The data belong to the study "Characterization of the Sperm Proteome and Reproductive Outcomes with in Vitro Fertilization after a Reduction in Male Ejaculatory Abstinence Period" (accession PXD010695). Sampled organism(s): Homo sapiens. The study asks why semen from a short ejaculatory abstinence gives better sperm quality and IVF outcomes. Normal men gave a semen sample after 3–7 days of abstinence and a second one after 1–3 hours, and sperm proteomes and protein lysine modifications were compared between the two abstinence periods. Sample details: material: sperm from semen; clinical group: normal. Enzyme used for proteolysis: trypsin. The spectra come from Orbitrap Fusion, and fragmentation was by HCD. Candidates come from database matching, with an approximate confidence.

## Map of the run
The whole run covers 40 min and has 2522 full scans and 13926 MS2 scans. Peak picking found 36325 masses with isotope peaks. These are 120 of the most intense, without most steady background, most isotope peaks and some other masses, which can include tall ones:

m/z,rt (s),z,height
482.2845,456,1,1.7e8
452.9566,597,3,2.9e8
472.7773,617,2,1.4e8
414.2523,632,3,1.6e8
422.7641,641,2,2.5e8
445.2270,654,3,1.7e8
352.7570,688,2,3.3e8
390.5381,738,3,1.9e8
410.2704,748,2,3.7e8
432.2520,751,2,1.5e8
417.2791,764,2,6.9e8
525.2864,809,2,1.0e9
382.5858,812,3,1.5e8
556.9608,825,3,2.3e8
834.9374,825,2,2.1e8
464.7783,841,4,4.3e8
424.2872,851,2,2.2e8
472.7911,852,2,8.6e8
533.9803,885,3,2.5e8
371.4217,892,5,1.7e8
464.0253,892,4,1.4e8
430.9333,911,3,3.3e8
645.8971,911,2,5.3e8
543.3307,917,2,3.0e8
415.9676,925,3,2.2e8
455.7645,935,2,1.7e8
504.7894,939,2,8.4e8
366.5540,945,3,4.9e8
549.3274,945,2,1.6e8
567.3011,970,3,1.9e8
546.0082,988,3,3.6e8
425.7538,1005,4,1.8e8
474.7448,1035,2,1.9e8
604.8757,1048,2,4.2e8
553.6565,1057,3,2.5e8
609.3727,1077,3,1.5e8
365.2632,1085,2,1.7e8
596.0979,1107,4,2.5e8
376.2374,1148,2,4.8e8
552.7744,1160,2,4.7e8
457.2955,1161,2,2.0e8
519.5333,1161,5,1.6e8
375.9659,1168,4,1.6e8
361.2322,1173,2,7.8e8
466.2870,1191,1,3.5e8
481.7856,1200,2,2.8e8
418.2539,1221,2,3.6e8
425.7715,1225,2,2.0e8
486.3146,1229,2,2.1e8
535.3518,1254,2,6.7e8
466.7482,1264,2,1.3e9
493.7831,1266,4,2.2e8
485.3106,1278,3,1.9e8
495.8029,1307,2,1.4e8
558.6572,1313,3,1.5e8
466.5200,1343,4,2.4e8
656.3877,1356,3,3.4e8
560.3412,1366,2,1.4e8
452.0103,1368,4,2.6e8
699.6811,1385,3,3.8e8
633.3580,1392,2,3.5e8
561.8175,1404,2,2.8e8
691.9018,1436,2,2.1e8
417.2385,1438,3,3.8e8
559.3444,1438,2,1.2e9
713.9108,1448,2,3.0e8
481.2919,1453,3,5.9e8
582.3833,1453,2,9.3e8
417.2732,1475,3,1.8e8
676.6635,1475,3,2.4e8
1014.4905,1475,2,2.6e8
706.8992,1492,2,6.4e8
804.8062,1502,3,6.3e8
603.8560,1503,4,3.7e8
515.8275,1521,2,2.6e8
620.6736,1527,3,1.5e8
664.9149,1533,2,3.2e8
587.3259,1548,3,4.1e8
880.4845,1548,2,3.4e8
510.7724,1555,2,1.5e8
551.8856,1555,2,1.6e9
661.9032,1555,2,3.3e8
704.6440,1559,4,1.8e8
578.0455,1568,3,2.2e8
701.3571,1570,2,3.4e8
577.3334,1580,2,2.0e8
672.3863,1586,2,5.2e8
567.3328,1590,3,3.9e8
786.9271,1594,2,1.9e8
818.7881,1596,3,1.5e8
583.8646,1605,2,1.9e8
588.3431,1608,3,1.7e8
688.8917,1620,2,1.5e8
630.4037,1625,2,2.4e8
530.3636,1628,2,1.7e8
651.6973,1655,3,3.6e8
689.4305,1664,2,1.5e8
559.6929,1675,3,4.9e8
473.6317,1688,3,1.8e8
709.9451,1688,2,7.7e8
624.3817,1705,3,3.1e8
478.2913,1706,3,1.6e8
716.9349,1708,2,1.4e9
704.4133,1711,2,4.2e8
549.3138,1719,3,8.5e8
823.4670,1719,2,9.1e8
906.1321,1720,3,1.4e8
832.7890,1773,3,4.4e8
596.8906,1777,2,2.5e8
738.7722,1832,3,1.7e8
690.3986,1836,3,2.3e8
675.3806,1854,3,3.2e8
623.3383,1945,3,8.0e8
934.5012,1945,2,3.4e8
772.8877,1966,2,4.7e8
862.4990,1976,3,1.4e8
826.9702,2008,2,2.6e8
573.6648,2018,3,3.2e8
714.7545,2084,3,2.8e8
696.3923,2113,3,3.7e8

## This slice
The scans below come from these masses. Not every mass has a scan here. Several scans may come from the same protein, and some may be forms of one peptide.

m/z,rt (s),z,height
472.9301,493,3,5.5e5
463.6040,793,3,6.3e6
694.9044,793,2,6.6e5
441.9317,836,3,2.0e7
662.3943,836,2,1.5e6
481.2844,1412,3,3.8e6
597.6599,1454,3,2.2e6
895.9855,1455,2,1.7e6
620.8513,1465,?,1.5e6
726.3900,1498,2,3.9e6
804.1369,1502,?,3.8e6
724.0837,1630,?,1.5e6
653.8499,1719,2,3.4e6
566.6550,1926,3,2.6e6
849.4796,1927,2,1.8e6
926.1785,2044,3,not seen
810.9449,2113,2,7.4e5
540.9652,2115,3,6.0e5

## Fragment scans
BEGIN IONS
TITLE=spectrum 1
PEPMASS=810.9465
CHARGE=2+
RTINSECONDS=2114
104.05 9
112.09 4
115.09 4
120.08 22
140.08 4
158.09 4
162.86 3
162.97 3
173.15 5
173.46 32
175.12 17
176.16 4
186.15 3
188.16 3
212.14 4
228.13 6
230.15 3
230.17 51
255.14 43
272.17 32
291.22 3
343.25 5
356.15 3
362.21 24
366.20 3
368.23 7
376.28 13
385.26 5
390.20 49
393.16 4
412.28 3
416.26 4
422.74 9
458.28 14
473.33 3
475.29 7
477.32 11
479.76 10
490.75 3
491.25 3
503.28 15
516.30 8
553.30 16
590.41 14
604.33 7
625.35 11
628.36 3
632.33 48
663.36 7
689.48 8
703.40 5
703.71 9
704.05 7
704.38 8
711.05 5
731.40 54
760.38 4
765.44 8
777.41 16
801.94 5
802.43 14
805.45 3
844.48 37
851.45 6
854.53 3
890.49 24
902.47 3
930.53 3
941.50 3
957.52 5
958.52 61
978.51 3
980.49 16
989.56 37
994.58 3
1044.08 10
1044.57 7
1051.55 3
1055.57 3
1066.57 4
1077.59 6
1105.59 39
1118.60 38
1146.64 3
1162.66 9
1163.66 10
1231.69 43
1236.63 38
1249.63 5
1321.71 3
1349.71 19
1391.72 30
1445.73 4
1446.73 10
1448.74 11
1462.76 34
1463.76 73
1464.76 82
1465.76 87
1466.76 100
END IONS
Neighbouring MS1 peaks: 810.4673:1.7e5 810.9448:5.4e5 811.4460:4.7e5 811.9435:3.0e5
Peak labels:
mz,ion
175.12,y1 +R
272.17,y2 +P
385.26,y3 +L
516.30,y4 +M
663.36,y5 +F
777.41,y6 +N
890.49,y7 +L
989.56,y8 +V
1118.60,y9 +E
1231.69,y10 +L
390.20,b1 +(tmt)-C(cam)
503.28,b2 +L
632.33,b3 +E
731.40,b4 +V
844.48,b5 +L
958.52,b6 +N
1105.59,b7 +F
1236.63,b8 +M
1349.71,b9 +L
158.09,y1-NH3
255.14,y2-NH3
368.23,y3-NH3
760.38,y6-NH3
941.50,b6-NH3
362.21,a1
475.29,a2
604.33,a3
703.40,a4
930.53,a6
1077.59,a7
801.94,prec-H2O++
802.43,prec-NH3++
228.13,int LN
393.16,int NFM
104.05,imm M
112.09,imm R-NH3
120.08,imm F
230.17,cleaved tag
Call: (tmt)-C(cam)LEVLNFMLPR
Chance of being right: 0.99
From: Dynein axonemal heavy chain 6 (DNAH6, Q9C0G6)

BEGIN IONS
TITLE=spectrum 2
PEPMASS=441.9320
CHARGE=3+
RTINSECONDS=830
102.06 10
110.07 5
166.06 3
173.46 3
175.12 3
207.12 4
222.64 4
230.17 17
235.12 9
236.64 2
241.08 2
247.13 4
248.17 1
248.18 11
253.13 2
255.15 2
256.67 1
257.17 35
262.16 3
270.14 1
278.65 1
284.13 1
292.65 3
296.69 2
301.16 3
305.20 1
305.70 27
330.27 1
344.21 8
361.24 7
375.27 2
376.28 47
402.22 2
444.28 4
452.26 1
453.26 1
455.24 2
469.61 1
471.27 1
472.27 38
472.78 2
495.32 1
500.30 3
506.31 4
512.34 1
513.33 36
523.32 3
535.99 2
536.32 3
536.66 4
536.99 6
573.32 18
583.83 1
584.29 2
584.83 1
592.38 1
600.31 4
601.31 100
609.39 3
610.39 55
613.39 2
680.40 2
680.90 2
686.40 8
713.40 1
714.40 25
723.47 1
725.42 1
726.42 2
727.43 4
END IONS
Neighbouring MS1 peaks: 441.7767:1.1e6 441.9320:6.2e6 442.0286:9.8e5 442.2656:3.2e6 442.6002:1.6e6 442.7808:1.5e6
Peak labels:
mz,ion
376.28,y1 +K(tmt)
513.33,y2 +H
257.17,y2++
610.39,y3 +P
305.70,y3++
723.47,y4 +I
344.21,b1 +(tmt)-N
472.27,b2 +Q
601.31,b3 +E
714.40,b4 +I
495.32,y2-H2O
455.24,b2-NH3
584.29,b3-NH3
444.28,a2
573.32,a3
686.40,a4
207.12,int PH-CO
235.12,int PH
102.06,imm E
110.07,imm H
230.17,cleaved tag
Call: (tmt)-NQEIPHK(tmt)
Chance of being right: 0.99
From: Serine/threonine-protein phosphatase 6 catalytic subunit (PPP6C, O00743)

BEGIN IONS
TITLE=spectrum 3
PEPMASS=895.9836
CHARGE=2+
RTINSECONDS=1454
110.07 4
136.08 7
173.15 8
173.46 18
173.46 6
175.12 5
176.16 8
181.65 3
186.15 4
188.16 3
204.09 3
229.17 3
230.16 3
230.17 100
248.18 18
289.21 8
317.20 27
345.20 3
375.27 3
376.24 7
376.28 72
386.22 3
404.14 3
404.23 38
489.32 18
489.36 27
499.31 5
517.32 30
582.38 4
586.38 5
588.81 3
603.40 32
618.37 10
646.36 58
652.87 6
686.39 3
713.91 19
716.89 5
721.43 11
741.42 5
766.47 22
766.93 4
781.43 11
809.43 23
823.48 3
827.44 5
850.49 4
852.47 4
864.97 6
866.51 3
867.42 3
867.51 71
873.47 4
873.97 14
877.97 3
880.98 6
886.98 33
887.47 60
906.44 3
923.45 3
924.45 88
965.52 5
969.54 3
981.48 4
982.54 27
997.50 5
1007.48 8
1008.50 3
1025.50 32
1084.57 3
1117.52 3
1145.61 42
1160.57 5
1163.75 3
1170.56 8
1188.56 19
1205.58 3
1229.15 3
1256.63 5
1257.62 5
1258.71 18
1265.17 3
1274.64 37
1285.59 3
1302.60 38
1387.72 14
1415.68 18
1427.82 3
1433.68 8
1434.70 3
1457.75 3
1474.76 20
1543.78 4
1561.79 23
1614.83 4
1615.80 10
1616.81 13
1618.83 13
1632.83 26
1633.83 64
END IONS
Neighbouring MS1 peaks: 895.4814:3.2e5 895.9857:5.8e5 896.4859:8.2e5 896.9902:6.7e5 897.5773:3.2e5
Peak labels:
mz,ion
376.28,y1 +K(tmt)
489.36,y2 +L
603.40,y3 +N
766.47,y4 +Y
867.51,y5 +T
982.54,y6 +D
1145.61,y7 +Y
1274.64,y8 +E
1387.72,y9 +I
1474.76,y10 +S
317.20,b1 +(tmt)-S
404.23,b2 +S
517.32,b3 +I
646.36,b4 +E
809.43,b5 +Y
924.45,b6 +D
1025.50,b7 +T
1188.56,b8 +Y
1302.60,b9 +N
586.38,y3-NH3
850.49,y5-NH3
965.52,y6-NH3
1256.63,y8-H2O
1257.62,y8-NH3
1457.75,y10-NH3
386.22,b2-H2O
499.31,b3-H2O
906.44,b6-H2O
1007.48,b7-H2O
1170.56,b8-H2O
289.21,a1
376.24,a2
489.32,a3
618.37,a4
781.43,a5
997.50,a7
1160.57,a8
886.98,prec-H2O++
887.47,prec-NH3++
136.08,imm Y
230.17,cleaved tag
Call: (tmt)-SSIEYDTYNLK(tmt)
Chance of being right: 0.99
From: Dynein axonemal heavy chain 6 (DNAH6, Q9C0G6)

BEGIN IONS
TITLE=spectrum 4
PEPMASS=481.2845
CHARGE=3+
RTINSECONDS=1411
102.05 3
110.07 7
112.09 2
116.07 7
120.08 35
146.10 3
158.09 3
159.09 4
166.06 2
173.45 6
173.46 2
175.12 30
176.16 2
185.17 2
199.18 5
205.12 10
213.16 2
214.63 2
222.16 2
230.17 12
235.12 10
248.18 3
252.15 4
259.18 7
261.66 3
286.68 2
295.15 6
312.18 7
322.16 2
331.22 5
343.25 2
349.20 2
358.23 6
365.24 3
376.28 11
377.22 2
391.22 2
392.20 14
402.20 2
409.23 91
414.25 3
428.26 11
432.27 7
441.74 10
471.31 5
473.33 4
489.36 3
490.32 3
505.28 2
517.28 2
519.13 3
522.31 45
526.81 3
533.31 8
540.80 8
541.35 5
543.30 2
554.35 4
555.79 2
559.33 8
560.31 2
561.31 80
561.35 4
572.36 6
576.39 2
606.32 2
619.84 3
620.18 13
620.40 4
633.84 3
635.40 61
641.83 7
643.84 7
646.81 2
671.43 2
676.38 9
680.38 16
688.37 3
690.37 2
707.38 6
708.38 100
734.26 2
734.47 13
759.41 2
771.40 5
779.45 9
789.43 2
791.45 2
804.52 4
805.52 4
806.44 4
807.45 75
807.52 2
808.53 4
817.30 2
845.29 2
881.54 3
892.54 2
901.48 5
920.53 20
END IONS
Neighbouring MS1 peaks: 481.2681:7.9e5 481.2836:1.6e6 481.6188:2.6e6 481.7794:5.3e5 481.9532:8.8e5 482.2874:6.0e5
Peak labels:
mz,ion
175.12,y1 +R
312.18,y2 +H
409.23,y3 +P
205.12,y3++
522.31,y4 +L
261.66,y4++
635.40,y5 +I
734.47,y6 +V
881.54,y7 +F
331.22,b1 +(tmt)-T
432.27,b2 +T
561.31,b3 +E
708.38,b4 +F
807.45,b5 +V
920.53,b6 +I
158.09,y1-NH3
295.15,y2-NH3
391.22,y3-H2O
392.20,y3-NH3
505.28,y4-NH3
414.25,b2-H2O
543.30,b3-H2O
690.37,b4-H2O
789.43,b5-H2O
533.31,a3
680.38,a4
779.45,a5
892.54,a6
185.17,int VI-CO
213.16,int VI
235.12,int PH
102.05,imm E
110.07,imm H
112.09,imm R-NH3
120.08,imm F
230.17,cleaved tag
Call: (tmt)-TTEFVILPHR
Chance of being right: 0.99
From: Dynein axonemal heavy chain 6 (DNAH6, Q9C0G6)

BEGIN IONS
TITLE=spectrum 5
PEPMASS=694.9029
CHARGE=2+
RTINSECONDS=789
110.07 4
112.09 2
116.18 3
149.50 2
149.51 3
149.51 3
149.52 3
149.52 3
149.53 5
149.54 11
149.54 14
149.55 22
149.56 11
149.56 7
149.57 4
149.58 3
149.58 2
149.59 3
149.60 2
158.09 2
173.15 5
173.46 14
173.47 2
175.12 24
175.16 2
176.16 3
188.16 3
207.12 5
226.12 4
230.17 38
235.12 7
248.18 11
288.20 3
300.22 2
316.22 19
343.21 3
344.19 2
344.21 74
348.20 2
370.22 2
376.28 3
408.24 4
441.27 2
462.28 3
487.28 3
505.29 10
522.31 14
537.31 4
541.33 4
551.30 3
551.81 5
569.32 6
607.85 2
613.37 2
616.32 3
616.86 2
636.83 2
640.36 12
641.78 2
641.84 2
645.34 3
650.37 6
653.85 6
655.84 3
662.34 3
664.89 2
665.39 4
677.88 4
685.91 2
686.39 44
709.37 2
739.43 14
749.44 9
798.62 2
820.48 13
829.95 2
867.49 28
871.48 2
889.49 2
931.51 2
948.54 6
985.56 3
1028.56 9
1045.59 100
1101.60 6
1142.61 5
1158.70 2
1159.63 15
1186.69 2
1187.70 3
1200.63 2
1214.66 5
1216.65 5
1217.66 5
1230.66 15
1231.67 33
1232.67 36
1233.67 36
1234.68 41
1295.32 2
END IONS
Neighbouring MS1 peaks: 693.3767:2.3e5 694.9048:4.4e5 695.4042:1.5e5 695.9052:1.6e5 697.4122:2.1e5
Peak labels:
mz,ion
175.12,y1 +R
288.20,y2 +L
522.31,y4 +PH
650.37,y5 +Q
749.44,y6 +V
820.48,y7 +A
948.54,y8 +Q
1045.59,y9 +P
344.21,b1 +(tmt)-N
441.27,b2 +P
569.32,b3 +Q
640.36,b4 +A
739.43,b5 +V
867.49,b6 +Q
1101.60,b8 +PH
551.30,b8++
607.85,b9++ +L
158.09,y1-NH3
408.24,y3-NH3
505.29,y4-NH3
931.51,y8-NH3
1028.56,y9-NH3
316.22,a1
541.33,a3
686.39,prec-NH3++
207.12,int PH-CO
226.12,int PQ
235.12,int PH
348.20,int PHL
110.07,imm H
112.09,imm R-NH3
230.17,cleaved tag
Call: (tmt)-NPQAVQPHLR
Chance of being right: 0.99
From: Dynein axonemal heavy chain 6 (DNAH6, Q9C0G6)

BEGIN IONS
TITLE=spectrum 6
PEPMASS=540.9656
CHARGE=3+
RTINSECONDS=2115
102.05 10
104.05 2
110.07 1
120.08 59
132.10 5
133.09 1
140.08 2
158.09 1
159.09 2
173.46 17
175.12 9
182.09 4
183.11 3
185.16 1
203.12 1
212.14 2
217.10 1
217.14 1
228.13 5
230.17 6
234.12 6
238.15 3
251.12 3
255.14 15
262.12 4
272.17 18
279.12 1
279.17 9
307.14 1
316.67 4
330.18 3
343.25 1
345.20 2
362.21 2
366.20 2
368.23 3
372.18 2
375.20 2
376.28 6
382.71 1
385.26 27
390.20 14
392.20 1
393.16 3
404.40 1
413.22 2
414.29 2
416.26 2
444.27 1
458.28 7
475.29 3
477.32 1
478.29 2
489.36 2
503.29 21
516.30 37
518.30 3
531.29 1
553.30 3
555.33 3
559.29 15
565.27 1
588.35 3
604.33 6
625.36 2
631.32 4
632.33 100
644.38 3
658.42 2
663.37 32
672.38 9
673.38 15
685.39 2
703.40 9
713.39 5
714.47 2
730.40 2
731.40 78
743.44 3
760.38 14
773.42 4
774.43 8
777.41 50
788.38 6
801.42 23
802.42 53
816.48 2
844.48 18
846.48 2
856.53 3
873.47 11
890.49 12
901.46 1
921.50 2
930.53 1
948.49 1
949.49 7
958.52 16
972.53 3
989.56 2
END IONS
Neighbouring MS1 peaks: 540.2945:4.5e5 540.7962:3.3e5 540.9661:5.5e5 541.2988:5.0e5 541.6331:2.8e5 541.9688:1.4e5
The same neutral mass as scan 1, at another charge and at about the same time. Recurring here: scan 1's y1, y2, y3, y4, y5, y6, y7 and y8.
Peak labels:
mz,ion
175.12,y1 +R
272.17,y2 +P
385.26,y3 +L
516.30,y4 +M
663.37,y5 +F
777.41,y6 +N
890.49,y7 +L
989.56,y8 +V
390.20,b1 +(tmt)-C(cam)
503.29,b2 +L
632.33,b3 +E
731.40,b4 +V
844.48,b5 +L
958.52,b6 +N
158.09,y1-NH3
255.14,y2-NH3
368.23,y3-NH3
760.38,y6-NH3
873.47,y7-NH3
972.53,y8-NH3
713.39,b4-H2O
362.21,a1
475.29,a2
604.33,a3
703.40,a4
930.53,a6
228.13,int LN
234.12,int NF-CO
251.12,int FM-CO
262.12,int NF
279.12,int FM
375.20,int LNF
392.20,int FML
393.16,int NFM
102.05,imm E
104.05,imm M
120.08,imm F
230.17,cleaved tag
Call: (tmt)-C(cam)LEVLNFMLPR
Chance of being right: 0.99
From: Dynein axonemal heavy chain 6 (DNAH6, Q9C0G6)

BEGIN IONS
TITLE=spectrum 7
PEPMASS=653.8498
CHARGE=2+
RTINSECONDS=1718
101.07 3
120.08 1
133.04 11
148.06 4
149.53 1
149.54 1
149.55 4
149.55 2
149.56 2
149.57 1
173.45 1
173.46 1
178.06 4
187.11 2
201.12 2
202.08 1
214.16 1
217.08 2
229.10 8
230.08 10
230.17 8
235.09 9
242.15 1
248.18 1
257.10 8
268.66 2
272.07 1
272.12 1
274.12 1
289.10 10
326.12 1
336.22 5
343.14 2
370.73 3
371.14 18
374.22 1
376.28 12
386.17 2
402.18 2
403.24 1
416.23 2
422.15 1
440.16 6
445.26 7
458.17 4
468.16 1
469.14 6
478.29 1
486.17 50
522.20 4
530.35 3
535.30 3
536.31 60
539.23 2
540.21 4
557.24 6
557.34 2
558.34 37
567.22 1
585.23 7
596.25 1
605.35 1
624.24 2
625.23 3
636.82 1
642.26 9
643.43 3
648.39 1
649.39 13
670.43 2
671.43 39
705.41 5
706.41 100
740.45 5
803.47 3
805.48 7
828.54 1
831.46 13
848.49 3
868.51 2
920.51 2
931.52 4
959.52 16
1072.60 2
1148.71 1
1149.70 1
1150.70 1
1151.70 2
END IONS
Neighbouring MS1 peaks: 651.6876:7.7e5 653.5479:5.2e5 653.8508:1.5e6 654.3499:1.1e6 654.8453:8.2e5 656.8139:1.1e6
Peak labels:
mz,ion
148.06,y1 +E
235.09,y2 +S
374.22,b2 +(tmt)-GS
445.26,b3 +A
558.34,b4 +L
671.43,b5 +L
831.46,b6 +C(cam)
959.52,b7 +Q
1072.60,b8 +L
217.08,y2-H2O
530.35,a4
643.43,a5
803.47,a6
931.52,a7
402.18,int LC(cam)Q
101.07,imm Q
133.04,imm C(cam)
230.17,cleaved tag
Call: (tmt)-GSALLC(cam)QLSE
Chance of being right: 0.99
From: Dynein axonemal heavy chain 6 (DNAH6, Q9C0G6)

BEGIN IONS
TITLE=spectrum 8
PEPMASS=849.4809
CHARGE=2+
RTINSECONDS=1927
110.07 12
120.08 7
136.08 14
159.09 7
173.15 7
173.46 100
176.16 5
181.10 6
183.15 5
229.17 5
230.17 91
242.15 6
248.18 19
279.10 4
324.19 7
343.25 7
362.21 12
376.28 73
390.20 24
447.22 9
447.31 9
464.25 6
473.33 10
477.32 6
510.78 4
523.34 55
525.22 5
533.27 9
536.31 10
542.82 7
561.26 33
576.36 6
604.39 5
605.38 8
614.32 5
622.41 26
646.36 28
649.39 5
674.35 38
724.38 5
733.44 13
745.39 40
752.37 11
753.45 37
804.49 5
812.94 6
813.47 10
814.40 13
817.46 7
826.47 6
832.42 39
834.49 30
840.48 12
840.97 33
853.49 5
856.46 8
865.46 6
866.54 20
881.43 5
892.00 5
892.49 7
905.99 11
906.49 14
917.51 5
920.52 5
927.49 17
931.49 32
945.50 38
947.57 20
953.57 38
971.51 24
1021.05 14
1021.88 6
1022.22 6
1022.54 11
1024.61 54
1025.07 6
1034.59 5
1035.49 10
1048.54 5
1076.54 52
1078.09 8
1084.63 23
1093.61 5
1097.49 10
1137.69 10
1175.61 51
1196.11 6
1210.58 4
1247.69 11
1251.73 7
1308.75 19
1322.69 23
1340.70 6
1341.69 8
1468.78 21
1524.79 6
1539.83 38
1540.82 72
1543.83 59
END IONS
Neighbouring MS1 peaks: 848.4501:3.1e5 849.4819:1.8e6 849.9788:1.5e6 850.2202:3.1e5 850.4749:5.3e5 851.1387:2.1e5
Peak labels:
mz,ion
376.28,y1 +K(tmt)
523.34,y2 +F
622.41,y3 +V
753.45,y4 +M
866.54,y5 +I
953.57,y6 +S
1024.61,y7 +A
1137.69,y8 +I
1251.73,y9 +N
1308.75,y10 +G
390.20,b1 +(tmt)-C(cam)
447.22,b2 +G
561.26,b3 +N
674.35,b4 +I
745.39,b5 +A
832.42,b6 +S
945.50,b7 +I
1076.54,b8 +M
1175.61,b9 +V
1322.69,b10 +F
605.38,y3-NH3
814.40,b6-H2O
927.49,b7-H2O
362.21,a1
533.27,a3
646.36,a4
917.51,a7
840.48,prec-H2O++
840.97,prec-NH3++
120.08,imm F
230.17,cleaved tag
Call: (tmt)-C(cam)GNIASIMVFK(tmt)
Chance of being right: 0.99
From: Serine/threonine-protein phosphatase 6 catalytic subunit (PPP6C, O00743)

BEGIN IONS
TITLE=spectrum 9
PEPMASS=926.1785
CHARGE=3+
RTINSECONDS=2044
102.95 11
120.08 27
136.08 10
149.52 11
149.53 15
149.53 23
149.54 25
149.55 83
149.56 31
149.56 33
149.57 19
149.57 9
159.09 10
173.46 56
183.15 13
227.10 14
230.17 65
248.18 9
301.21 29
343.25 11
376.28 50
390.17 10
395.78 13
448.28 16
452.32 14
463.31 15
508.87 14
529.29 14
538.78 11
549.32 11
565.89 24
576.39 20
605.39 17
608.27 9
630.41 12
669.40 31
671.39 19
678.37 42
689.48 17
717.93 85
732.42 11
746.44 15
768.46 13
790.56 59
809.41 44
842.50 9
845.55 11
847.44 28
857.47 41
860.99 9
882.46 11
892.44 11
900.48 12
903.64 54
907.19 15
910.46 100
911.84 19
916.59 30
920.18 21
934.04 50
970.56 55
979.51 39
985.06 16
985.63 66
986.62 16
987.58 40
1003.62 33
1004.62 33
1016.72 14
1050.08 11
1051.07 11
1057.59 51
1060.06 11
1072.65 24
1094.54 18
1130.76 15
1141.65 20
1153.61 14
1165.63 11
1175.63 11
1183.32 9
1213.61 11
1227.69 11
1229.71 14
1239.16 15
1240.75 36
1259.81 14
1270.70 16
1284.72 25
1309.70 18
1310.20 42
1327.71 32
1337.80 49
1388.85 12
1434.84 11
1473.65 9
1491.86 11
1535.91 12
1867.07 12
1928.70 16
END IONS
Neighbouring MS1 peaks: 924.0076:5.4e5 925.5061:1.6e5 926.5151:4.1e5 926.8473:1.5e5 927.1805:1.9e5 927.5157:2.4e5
Peak labels:
mz,ion
376.28,y1 +K(tmt)
790.56,y3 +GK(tmt)
395.78,y3++
903.64,y4 +L
452.32,y4++
1016.72,y5 +I
508.87,y5++
1130.76,y6 +N
565.89,y6++
1259.81,y7 +E
630.41,y7++
1388.85,y8 +E
1535.91,y9 +F
768.46,y9++
1867.07,y12 +PSF
934.04,y12++
1050.08,y14++ +MT
301.21,b1 +(tmt)-A
448.28,b2 +F
549.32,b3 +T
678.37,b4 +E
809.41,b5 +M
910.46,b6 +T
1094.54,b8 +PS
892.44,b6-H2O
882.46,a6
920.18,prec-H2O+++
608.27,int PSFFE
120.08,imm F
230.17,cleaved tag
Call: (tmt)-AFTEMTPSFFEENILGK(tmt)K(tmt)
Chance of being right: 0.99
From: Dynein axonemal heavy chain 6 (DNAH6, Q9C0G6)

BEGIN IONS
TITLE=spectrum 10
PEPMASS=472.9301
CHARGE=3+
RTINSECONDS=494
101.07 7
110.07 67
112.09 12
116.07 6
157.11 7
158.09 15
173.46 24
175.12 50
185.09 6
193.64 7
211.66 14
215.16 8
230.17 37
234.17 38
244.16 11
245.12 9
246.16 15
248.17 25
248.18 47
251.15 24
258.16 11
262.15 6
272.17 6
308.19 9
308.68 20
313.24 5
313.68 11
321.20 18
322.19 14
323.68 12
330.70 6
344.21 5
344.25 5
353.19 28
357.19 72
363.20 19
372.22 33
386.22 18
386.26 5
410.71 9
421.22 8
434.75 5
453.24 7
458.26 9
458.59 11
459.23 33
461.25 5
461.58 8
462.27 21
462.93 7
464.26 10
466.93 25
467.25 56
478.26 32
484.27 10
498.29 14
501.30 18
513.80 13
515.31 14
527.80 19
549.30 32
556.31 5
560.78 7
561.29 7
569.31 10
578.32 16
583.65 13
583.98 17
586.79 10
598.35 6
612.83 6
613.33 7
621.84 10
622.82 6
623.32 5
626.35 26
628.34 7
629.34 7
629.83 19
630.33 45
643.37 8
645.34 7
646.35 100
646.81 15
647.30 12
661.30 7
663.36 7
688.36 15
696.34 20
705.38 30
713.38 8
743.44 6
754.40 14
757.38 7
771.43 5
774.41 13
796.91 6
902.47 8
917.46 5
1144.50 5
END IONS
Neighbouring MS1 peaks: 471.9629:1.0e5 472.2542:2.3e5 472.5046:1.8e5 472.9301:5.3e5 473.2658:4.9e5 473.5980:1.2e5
Peak labels:
mz,ion
175.12,y1 +R
262.15,y2 +S
363.20,y3 +T
462.27,y4 +V
549.30,y5 +S
646.35,y6 +P
323.68,y6++
774.41,y7 +Q
902.47,y8 +Q
193.64,b1++ +(tmt)-R
515.31,b2 +E
258.16,b2++
643.37,b3 +Q
322.19,b3++
771.43,b4 +Q
386.22,b4++
434.75,b5++ +P
478.26,b6++ +S
527.80,b7++ +V
578.32,b8++ +T
621.84,b9++ +S
157.11,y1-H2O
158.09,y1-NH3
245.12,y2-NH3
628.34,y6-H2O
757.38,y7-NH3
498.29,b2-NH3
626.35,b3-NH3
313.68,b3-NH3++
754.40,b4-NH3
569.31,b8-H2O++
612.83,b9-H2O++
743.44,a4
466.93,prec-H2O+++
467.25,prec-NH3+++
101.07,imm Q
112.09,imm R-NH3
230.17,cleaved tag
613.33,b9-H2O++ M+1
Call: (tmt)-REQQPSVTSR
Chance of being right: 0.99
From: DnaJ homolog subfamily B member 2 (DNAJB2, P25686)

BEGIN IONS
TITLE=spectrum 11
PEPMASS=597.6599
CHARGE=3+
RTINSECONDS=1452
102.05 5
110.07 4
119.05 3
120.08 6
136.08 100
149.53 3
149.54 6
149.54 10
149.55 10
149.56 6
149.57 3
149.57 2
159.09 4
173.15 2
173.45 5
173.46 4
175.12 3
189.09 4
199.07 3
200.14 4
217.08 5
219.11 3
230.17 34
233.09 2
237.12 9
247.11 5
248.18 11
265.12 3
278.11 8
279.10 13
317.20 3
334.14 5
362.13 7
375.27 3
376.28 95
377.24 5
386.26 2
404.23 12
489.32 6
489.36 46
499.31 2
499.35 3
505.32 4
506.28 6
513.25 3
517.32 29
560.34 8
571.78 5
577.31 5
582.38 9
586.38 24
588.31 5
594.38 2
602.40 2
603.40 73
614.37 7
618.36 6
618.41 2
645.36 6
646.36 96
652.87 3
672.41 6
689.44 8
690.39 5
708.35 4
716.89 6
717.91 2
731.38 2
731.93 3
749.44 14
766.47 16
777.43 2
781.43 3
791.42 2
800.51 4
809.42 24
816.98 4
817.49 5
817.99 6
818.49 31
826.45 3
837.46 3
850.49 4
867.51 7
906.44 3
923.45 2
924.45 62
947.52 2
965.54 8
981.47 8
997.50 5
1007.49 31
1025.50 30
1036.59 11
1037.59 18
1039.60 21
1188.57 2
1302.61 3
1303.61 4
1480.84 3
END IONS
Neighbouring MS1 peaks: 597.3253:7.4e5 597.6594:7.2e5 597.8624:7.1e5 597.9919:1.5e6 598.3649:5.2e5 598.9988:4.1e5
Same neutral mass as scan 3, at another charge and at about the same time. Shared peaks include scan 3's b7, b8, b9, y1, y2, y3, y4 and y5.
Peak labels:
mz,ion
376.28,y1 +K(tmt)
489.36,y2 +L
603.40,y3 +N
766.47,y4 +Y
867.51,y5 +T
317.20,b1 +(tmt)-S
404.23,b2 +S
517.32,b3 +I
646.36,b4 +E
809.42,b5 +Y
924.45,b6 +D
1025.50,b7 +T
1188.57,b8 +Y
1302.61,b9 +N
586.38,y3-NH3
749.44,y4-NH3
850.49,y5-NH3
499.31,b3-H2O
791.42,b5-H2O
906.44,b6-H2O
1007.49,b7-H2O
489.32,a3
781.43,a5
997.50,a7
189.09,int DT-CO
199.07,int DT-H2O
217.08,int DT
237.12,int TY-CO
247.11,int TY-H2O
265.12,int TY
278.11,int YN
279.10,int YD
102.05,imm E
136.08,imm Y
230.17,cleaved tag
1303.61,b9 M+1
Call: (tmt)-SSIEYDTYNLK(tmt)
Chance of being right: 0.99
From: Dynein axonemal heavy chain 6 (DNAH6, Q9C0G6)

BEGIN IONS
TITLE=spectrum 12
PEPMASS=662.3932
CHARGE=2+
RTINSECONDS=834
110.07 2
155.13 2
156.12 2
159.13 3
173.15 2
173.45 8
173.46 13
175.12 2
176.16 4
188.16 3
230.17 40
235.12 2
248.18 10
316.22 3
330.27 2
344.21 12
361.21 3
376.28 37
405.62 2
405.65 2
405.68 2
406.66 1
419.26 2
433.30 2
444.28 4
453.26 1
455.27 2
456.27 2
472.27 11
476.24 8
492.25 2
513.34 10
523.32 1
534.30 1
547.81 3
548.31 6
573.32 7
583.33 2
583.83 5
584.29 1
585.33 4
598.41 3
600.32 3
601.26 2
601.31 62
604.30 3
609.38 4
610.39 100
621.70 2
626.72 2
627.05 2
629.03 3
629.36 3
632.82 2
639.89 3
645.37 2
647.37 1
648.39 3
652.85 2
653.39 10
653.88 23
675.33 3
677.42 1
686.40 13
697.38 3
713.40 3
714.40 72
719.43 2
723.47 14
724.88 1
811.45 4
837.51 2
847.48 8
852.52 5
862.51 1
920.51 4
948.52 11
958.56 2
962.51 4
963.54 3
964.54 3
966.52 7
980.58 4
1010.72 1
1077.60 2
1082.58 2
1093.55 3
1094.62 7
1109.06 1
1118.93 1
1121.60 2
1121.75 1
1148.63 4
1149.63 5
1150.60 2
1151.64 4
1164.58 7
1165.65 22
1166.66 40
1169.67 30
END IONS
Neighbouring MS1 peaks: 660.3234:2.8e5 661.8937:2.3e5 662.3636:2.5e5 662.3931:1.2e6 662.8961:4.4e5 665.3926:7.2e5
Same neutral mass as scan 2, at another charge and at about the same time. The peaks in common include scan 2's b1, b2, b3, b4, y1, y2, y3 and y4.
Peak labels:
mz,ion
376.28,y1 +K(tmt)
513.34,y2 +H
610.39,y3 +P
723.47,y4 +I
852.52,y5 +E
980.58,y6 +Q
344.21,b1 +(tmt)-N
472.27,b2 +Q
601.31,b3 +E
714.40,b4 +I
811.45,b5 +P
948.52,b6 +H
963.54,y6-NH3
584.29,b3-NH3
697.38,b4-NH3
316.22,a1
444.28,a2
573.32,a3
686.40,a4
920.51,a6
653.39,prec-H2O++
653.88,prec-NH3++
235.12,int PH
110.07,imm H
230.17,cleaved tag
964.54,y6-NH3 M+1
Call: (tmt)-NQEIPHK(tmt)
Chance of being right: 0.99
From: Serine/threonine-protein phosphatase 6 catalytic subunit (PPP6C, O00743)

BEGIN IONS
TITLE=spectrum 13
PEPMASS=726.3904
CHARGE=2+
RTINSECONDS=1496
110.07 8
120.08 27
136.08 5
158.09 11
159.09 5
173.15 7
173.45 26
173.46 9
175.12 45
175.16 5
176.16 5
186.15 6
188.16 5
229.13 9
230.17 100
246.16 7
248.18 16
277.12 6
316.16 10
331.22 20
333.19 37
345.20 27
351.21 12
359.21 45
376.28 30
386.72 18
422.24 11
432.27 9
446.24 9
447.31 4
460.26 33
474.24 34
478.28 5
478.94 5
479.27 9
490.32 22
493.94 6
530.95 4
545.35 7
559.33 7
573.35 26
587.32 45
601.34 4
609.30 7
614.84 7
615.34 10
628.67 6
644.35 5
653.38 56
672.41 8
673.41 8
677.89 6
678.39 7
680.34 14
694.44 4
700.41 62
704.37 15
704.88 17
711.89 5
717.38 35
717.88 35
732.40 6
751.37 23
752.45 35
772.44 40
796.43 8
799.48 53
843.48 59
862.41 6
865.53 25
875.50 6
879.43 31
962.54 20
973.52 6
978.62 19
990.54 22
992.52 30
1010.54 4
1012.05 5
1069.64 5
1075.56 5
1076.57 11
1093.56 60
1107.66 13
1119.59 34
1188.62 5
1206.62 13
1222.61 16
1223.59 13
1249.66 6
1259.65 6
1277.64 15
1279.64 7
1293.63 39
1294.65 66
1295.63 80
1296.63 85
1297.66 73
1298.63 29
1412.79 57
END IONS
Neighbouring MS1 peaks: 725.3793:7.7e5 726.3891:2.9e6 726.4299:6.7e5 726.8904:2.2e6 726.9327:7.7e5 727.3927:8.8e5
Peak labels:
mz,ion
175.12,y1 +R
246.16,y2 +A
333.19,y3 +S
609.30,y5 +FE
680.34,y6 +A
751.37,y7 +A
879.43,y8 +Q
992.52,y9 +I
1093.56,y10 +T
359.21,b1 +(tmt)-E
460.26,b2 +T
573.35,b3 +I
772.44,b5 +QA
843.48,b6 +A
990.54,b7 +F
1119.59,b8 +E
1206.62,b9 +S
158.09,y1-NH3
229.13,y2-NH3
316.16,y3-NH3
1075.56,y10-H2O
973.52,b7-NH3
1188.62,b9-H2O
1259.65,b10-H2O
331.22,a1
432.27,a2
545.35,a3
717.38,prec-H2O++
717.88,prec-NH3++
120.08,imm F
230.17,cleaved tag
Call: (tmt)-ETIQAAFESAR
Chance of being right: 0.99
From: Dynein axonemal heavy chain 6 (DNAH6, Q9C0G6)

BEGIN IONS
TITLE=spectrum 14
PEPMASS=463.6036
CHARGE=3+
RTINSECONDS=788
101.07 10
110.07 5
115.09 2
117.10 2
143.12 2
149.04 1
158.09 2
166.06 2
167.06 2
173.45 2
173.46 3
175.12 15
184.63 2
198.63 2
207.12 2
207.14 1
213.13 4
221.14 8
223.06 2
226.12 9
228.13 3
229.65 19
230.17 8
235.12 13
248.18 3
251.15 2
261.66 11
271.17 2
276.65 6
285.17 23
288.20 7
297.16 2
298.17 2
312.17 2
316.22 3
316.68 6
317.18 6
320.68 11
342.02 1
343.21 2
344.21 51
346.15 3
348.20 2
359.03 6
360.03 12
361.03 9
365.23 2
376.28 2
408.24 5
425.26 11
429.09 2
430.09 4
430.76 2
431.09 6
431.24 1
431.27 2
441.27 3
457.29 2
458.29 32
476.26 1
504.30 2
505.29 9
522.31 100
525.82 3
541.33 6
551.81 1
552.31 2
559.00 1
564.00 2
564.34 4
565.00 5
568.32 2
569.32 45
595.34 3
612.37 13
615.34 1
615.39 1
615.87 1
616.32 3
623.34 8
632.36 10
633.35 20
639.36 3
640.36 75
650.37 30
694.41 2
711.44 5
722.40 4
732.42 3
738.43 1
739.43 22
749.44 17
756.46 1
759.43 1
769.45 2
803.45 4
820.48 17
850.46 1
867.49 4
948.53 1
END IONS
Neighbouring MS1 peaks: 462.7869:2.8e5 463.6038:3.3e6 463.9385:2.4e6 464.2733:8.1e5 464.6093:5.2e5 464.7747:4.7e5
The same neutral mass as scan 5, at another charge and at about the same time. Shared peaks include that scan's b6, y1, y2, y4, y5, y6, y7 and y8.
Peak labels:
mz,ion
175.12,y1 +R
288.20,y2 +L
425.26,y3 +H
213.13,y3++
522.31,y4 +P
261.66,y4++
650.37,y5 +Q
749.44,y6 +V
820.48,y7 +A
948.53,y8 +Q
344.21,b1 +(tmt)-N
441.27,b2 +P
569.32,b3 +Q
640.36,b4 +A
739.43,b5 +V
867.49,b6 +Q
158.09,y1-NH3
408.24,y3-NH3
504.30,y4-H2O
505.29,y4-NH3
633.35,y5-NH3
317.18,y5-NH3++
732.42,y6-NH3
803.45,y7-NH3
623.34,b4-NH3
722.40,b5-NH3
850.46,b6-NH3
316.22,a1
541.33,a3
612.37,a4
711.44,a5
207.12,int PH-CO
226.12,int PQ
228.13,int VQ
235.12,int PH
251.15,int HL
297.16,int PQA
348.20,int PHL
476.26,int QPHL
101.07,imm Q
110.07,imm H
230.17,cleaved tag
Call: (tmt)-NPQAVQPHLR
Chance of being right: 0.99
From: Dynein axonemal heavy chain 6 (DNAH6, Q9C0G6)

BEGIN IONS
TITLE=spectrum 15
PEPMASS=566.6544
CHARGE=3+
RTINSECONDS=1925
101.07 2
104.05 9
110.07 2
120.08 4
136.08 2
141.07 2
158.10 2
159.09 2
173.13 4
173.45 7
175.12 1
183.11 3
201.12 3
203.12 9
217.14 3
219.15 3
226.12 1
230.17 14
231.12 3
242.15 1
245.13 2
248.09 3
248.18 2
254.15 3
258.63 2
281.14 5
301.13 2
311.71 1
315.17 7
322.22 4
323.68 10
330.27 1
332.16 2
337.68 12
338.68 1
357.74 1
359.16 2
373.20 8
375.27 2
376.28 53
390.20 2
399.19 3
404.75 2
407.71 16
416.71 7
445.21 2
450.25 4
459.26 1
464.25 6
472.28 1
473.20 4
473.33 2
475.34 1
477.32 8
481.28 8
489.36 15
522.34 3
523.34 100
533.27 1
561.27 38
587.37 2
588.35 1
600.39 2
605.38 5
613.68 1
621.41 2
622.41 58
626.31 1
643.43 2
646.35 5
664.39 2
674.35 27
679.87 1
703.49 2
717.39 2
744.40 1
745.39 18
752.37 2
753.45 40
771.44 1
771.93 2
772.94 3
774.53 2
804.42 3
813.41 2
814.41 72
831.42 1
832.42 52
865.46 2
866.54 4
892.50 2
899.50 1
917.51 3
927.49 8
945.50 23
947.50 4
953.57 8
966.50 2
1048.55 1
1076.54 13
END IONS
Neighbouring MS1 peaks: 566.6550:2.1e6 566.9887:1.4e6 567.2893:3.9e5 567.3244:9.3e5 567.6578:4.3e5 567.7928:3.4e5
The same neutral mass as scan 8, at another charge and at about the same time. The peaks in common include scan 8's b7, b8, y1, y2, y3, y4, y5 and y6.
Peak labels:
mz,ion
376.28,y1 +K(tmt)
523.34,y2 +F
622.41,y3 +V
311.71,y3++
753.45,y4 +M
866.54,y5 +I
953.57,y6 +S
390.20,b1 +(tmt)-C(cam)
561.27,b3 +GN
674.35,b4 +I
745.39,b5 +A
832.42,b6 +S
945.50,b7 +I
1076.54,b8 +M
605.38,y3-NH3
814.41,b6-H2O
927.49,b7-H2O
533.27,a3
646.35,a4
717.39,a5
804.42,a6
917.51,a7
1048.55,a8
173.13,int SI-CO
183.11,int SI-H2O
201.12,int SI
203.12,int MV-CO
217.14,int IM-CO
231.12,int MV
245.13,int IM
332.16,int SIM
104.05,imm M
120.08,imm F
230.17,cleaved tag
Call: (tmt)-C(cam)GNIASIMVFK(tmt)
Chance of being right: 0.99
From: Serine/threonine-protein phosphatase 6 catalytic subunit (PPP6C, O00743)

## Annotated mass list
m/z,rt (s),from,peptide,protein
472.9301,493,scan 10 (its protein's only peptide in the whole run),(tmt)-REQQPSVTSR,DNAJB2 (rests on one peptide)
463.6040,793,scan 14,(tmt)-NPQAVQPHLR,DNAH6
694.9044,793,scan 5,(tmt)-NPQAVQPHLR,DNAH6
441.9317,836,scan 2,(tmt)-NQEIPHK(tmt),PPP6C
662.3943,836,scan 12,(tmt)-NQEIPHK(tmt),PPP6C
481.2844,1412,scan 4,(tmt)-TTEFVILPHR,DNAH6
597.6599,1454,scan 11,(tmt)-SSIEYDTYNLK(tmt),DNAH6
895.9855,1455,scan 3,(tmt)-SSIEYDTYNLK(tmt),DNAH6
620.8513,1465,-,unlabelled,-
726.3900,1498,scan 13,(tmt)-ETIQAAFESAR,DNAH6
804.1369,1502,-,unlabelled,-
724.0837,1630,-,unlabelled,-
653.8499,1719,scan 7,(tmt)-GSALLC(cam)QLSE,DNAH6
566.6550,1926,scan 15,(tmt)-C(cam)GNIASIMVFK(tmt),PPP6C
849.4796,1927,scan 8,(tmt)-C(cam)GNIASIMVFK(tmt),PPP6C
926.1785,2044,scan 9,(tmt)-AFTEMTPSFFEENILGK(tmt)K(tmt),DNAH6
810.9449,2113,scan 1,(tmt)-C(cam)LEVLNFMLPR,DNAH6
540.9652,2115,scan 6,(tmt)-C(cam)LEVLNFMLPR,DNAH6

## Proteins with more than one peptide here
- Scans 1, 3, 4, 5, 6, 7, 9, 11, 13 and 14: 7 peptides of Dynein axonemal heavy chain 6 (DNAH6, Q9C0G6). These scans cover residues 211-221, 602-612, 690-700, 1034-1043, 1209-1218, 3667-3684 and 4149-4158 of its 4158 residues.
- Scans 2, 8, 12 and 15: 2 peptides of Serine/threonine-protein phosphatase 6 catalytic subunit (PPP6C, O00743). These scans cover residues 182-188 and 265-275 of its 305 residues.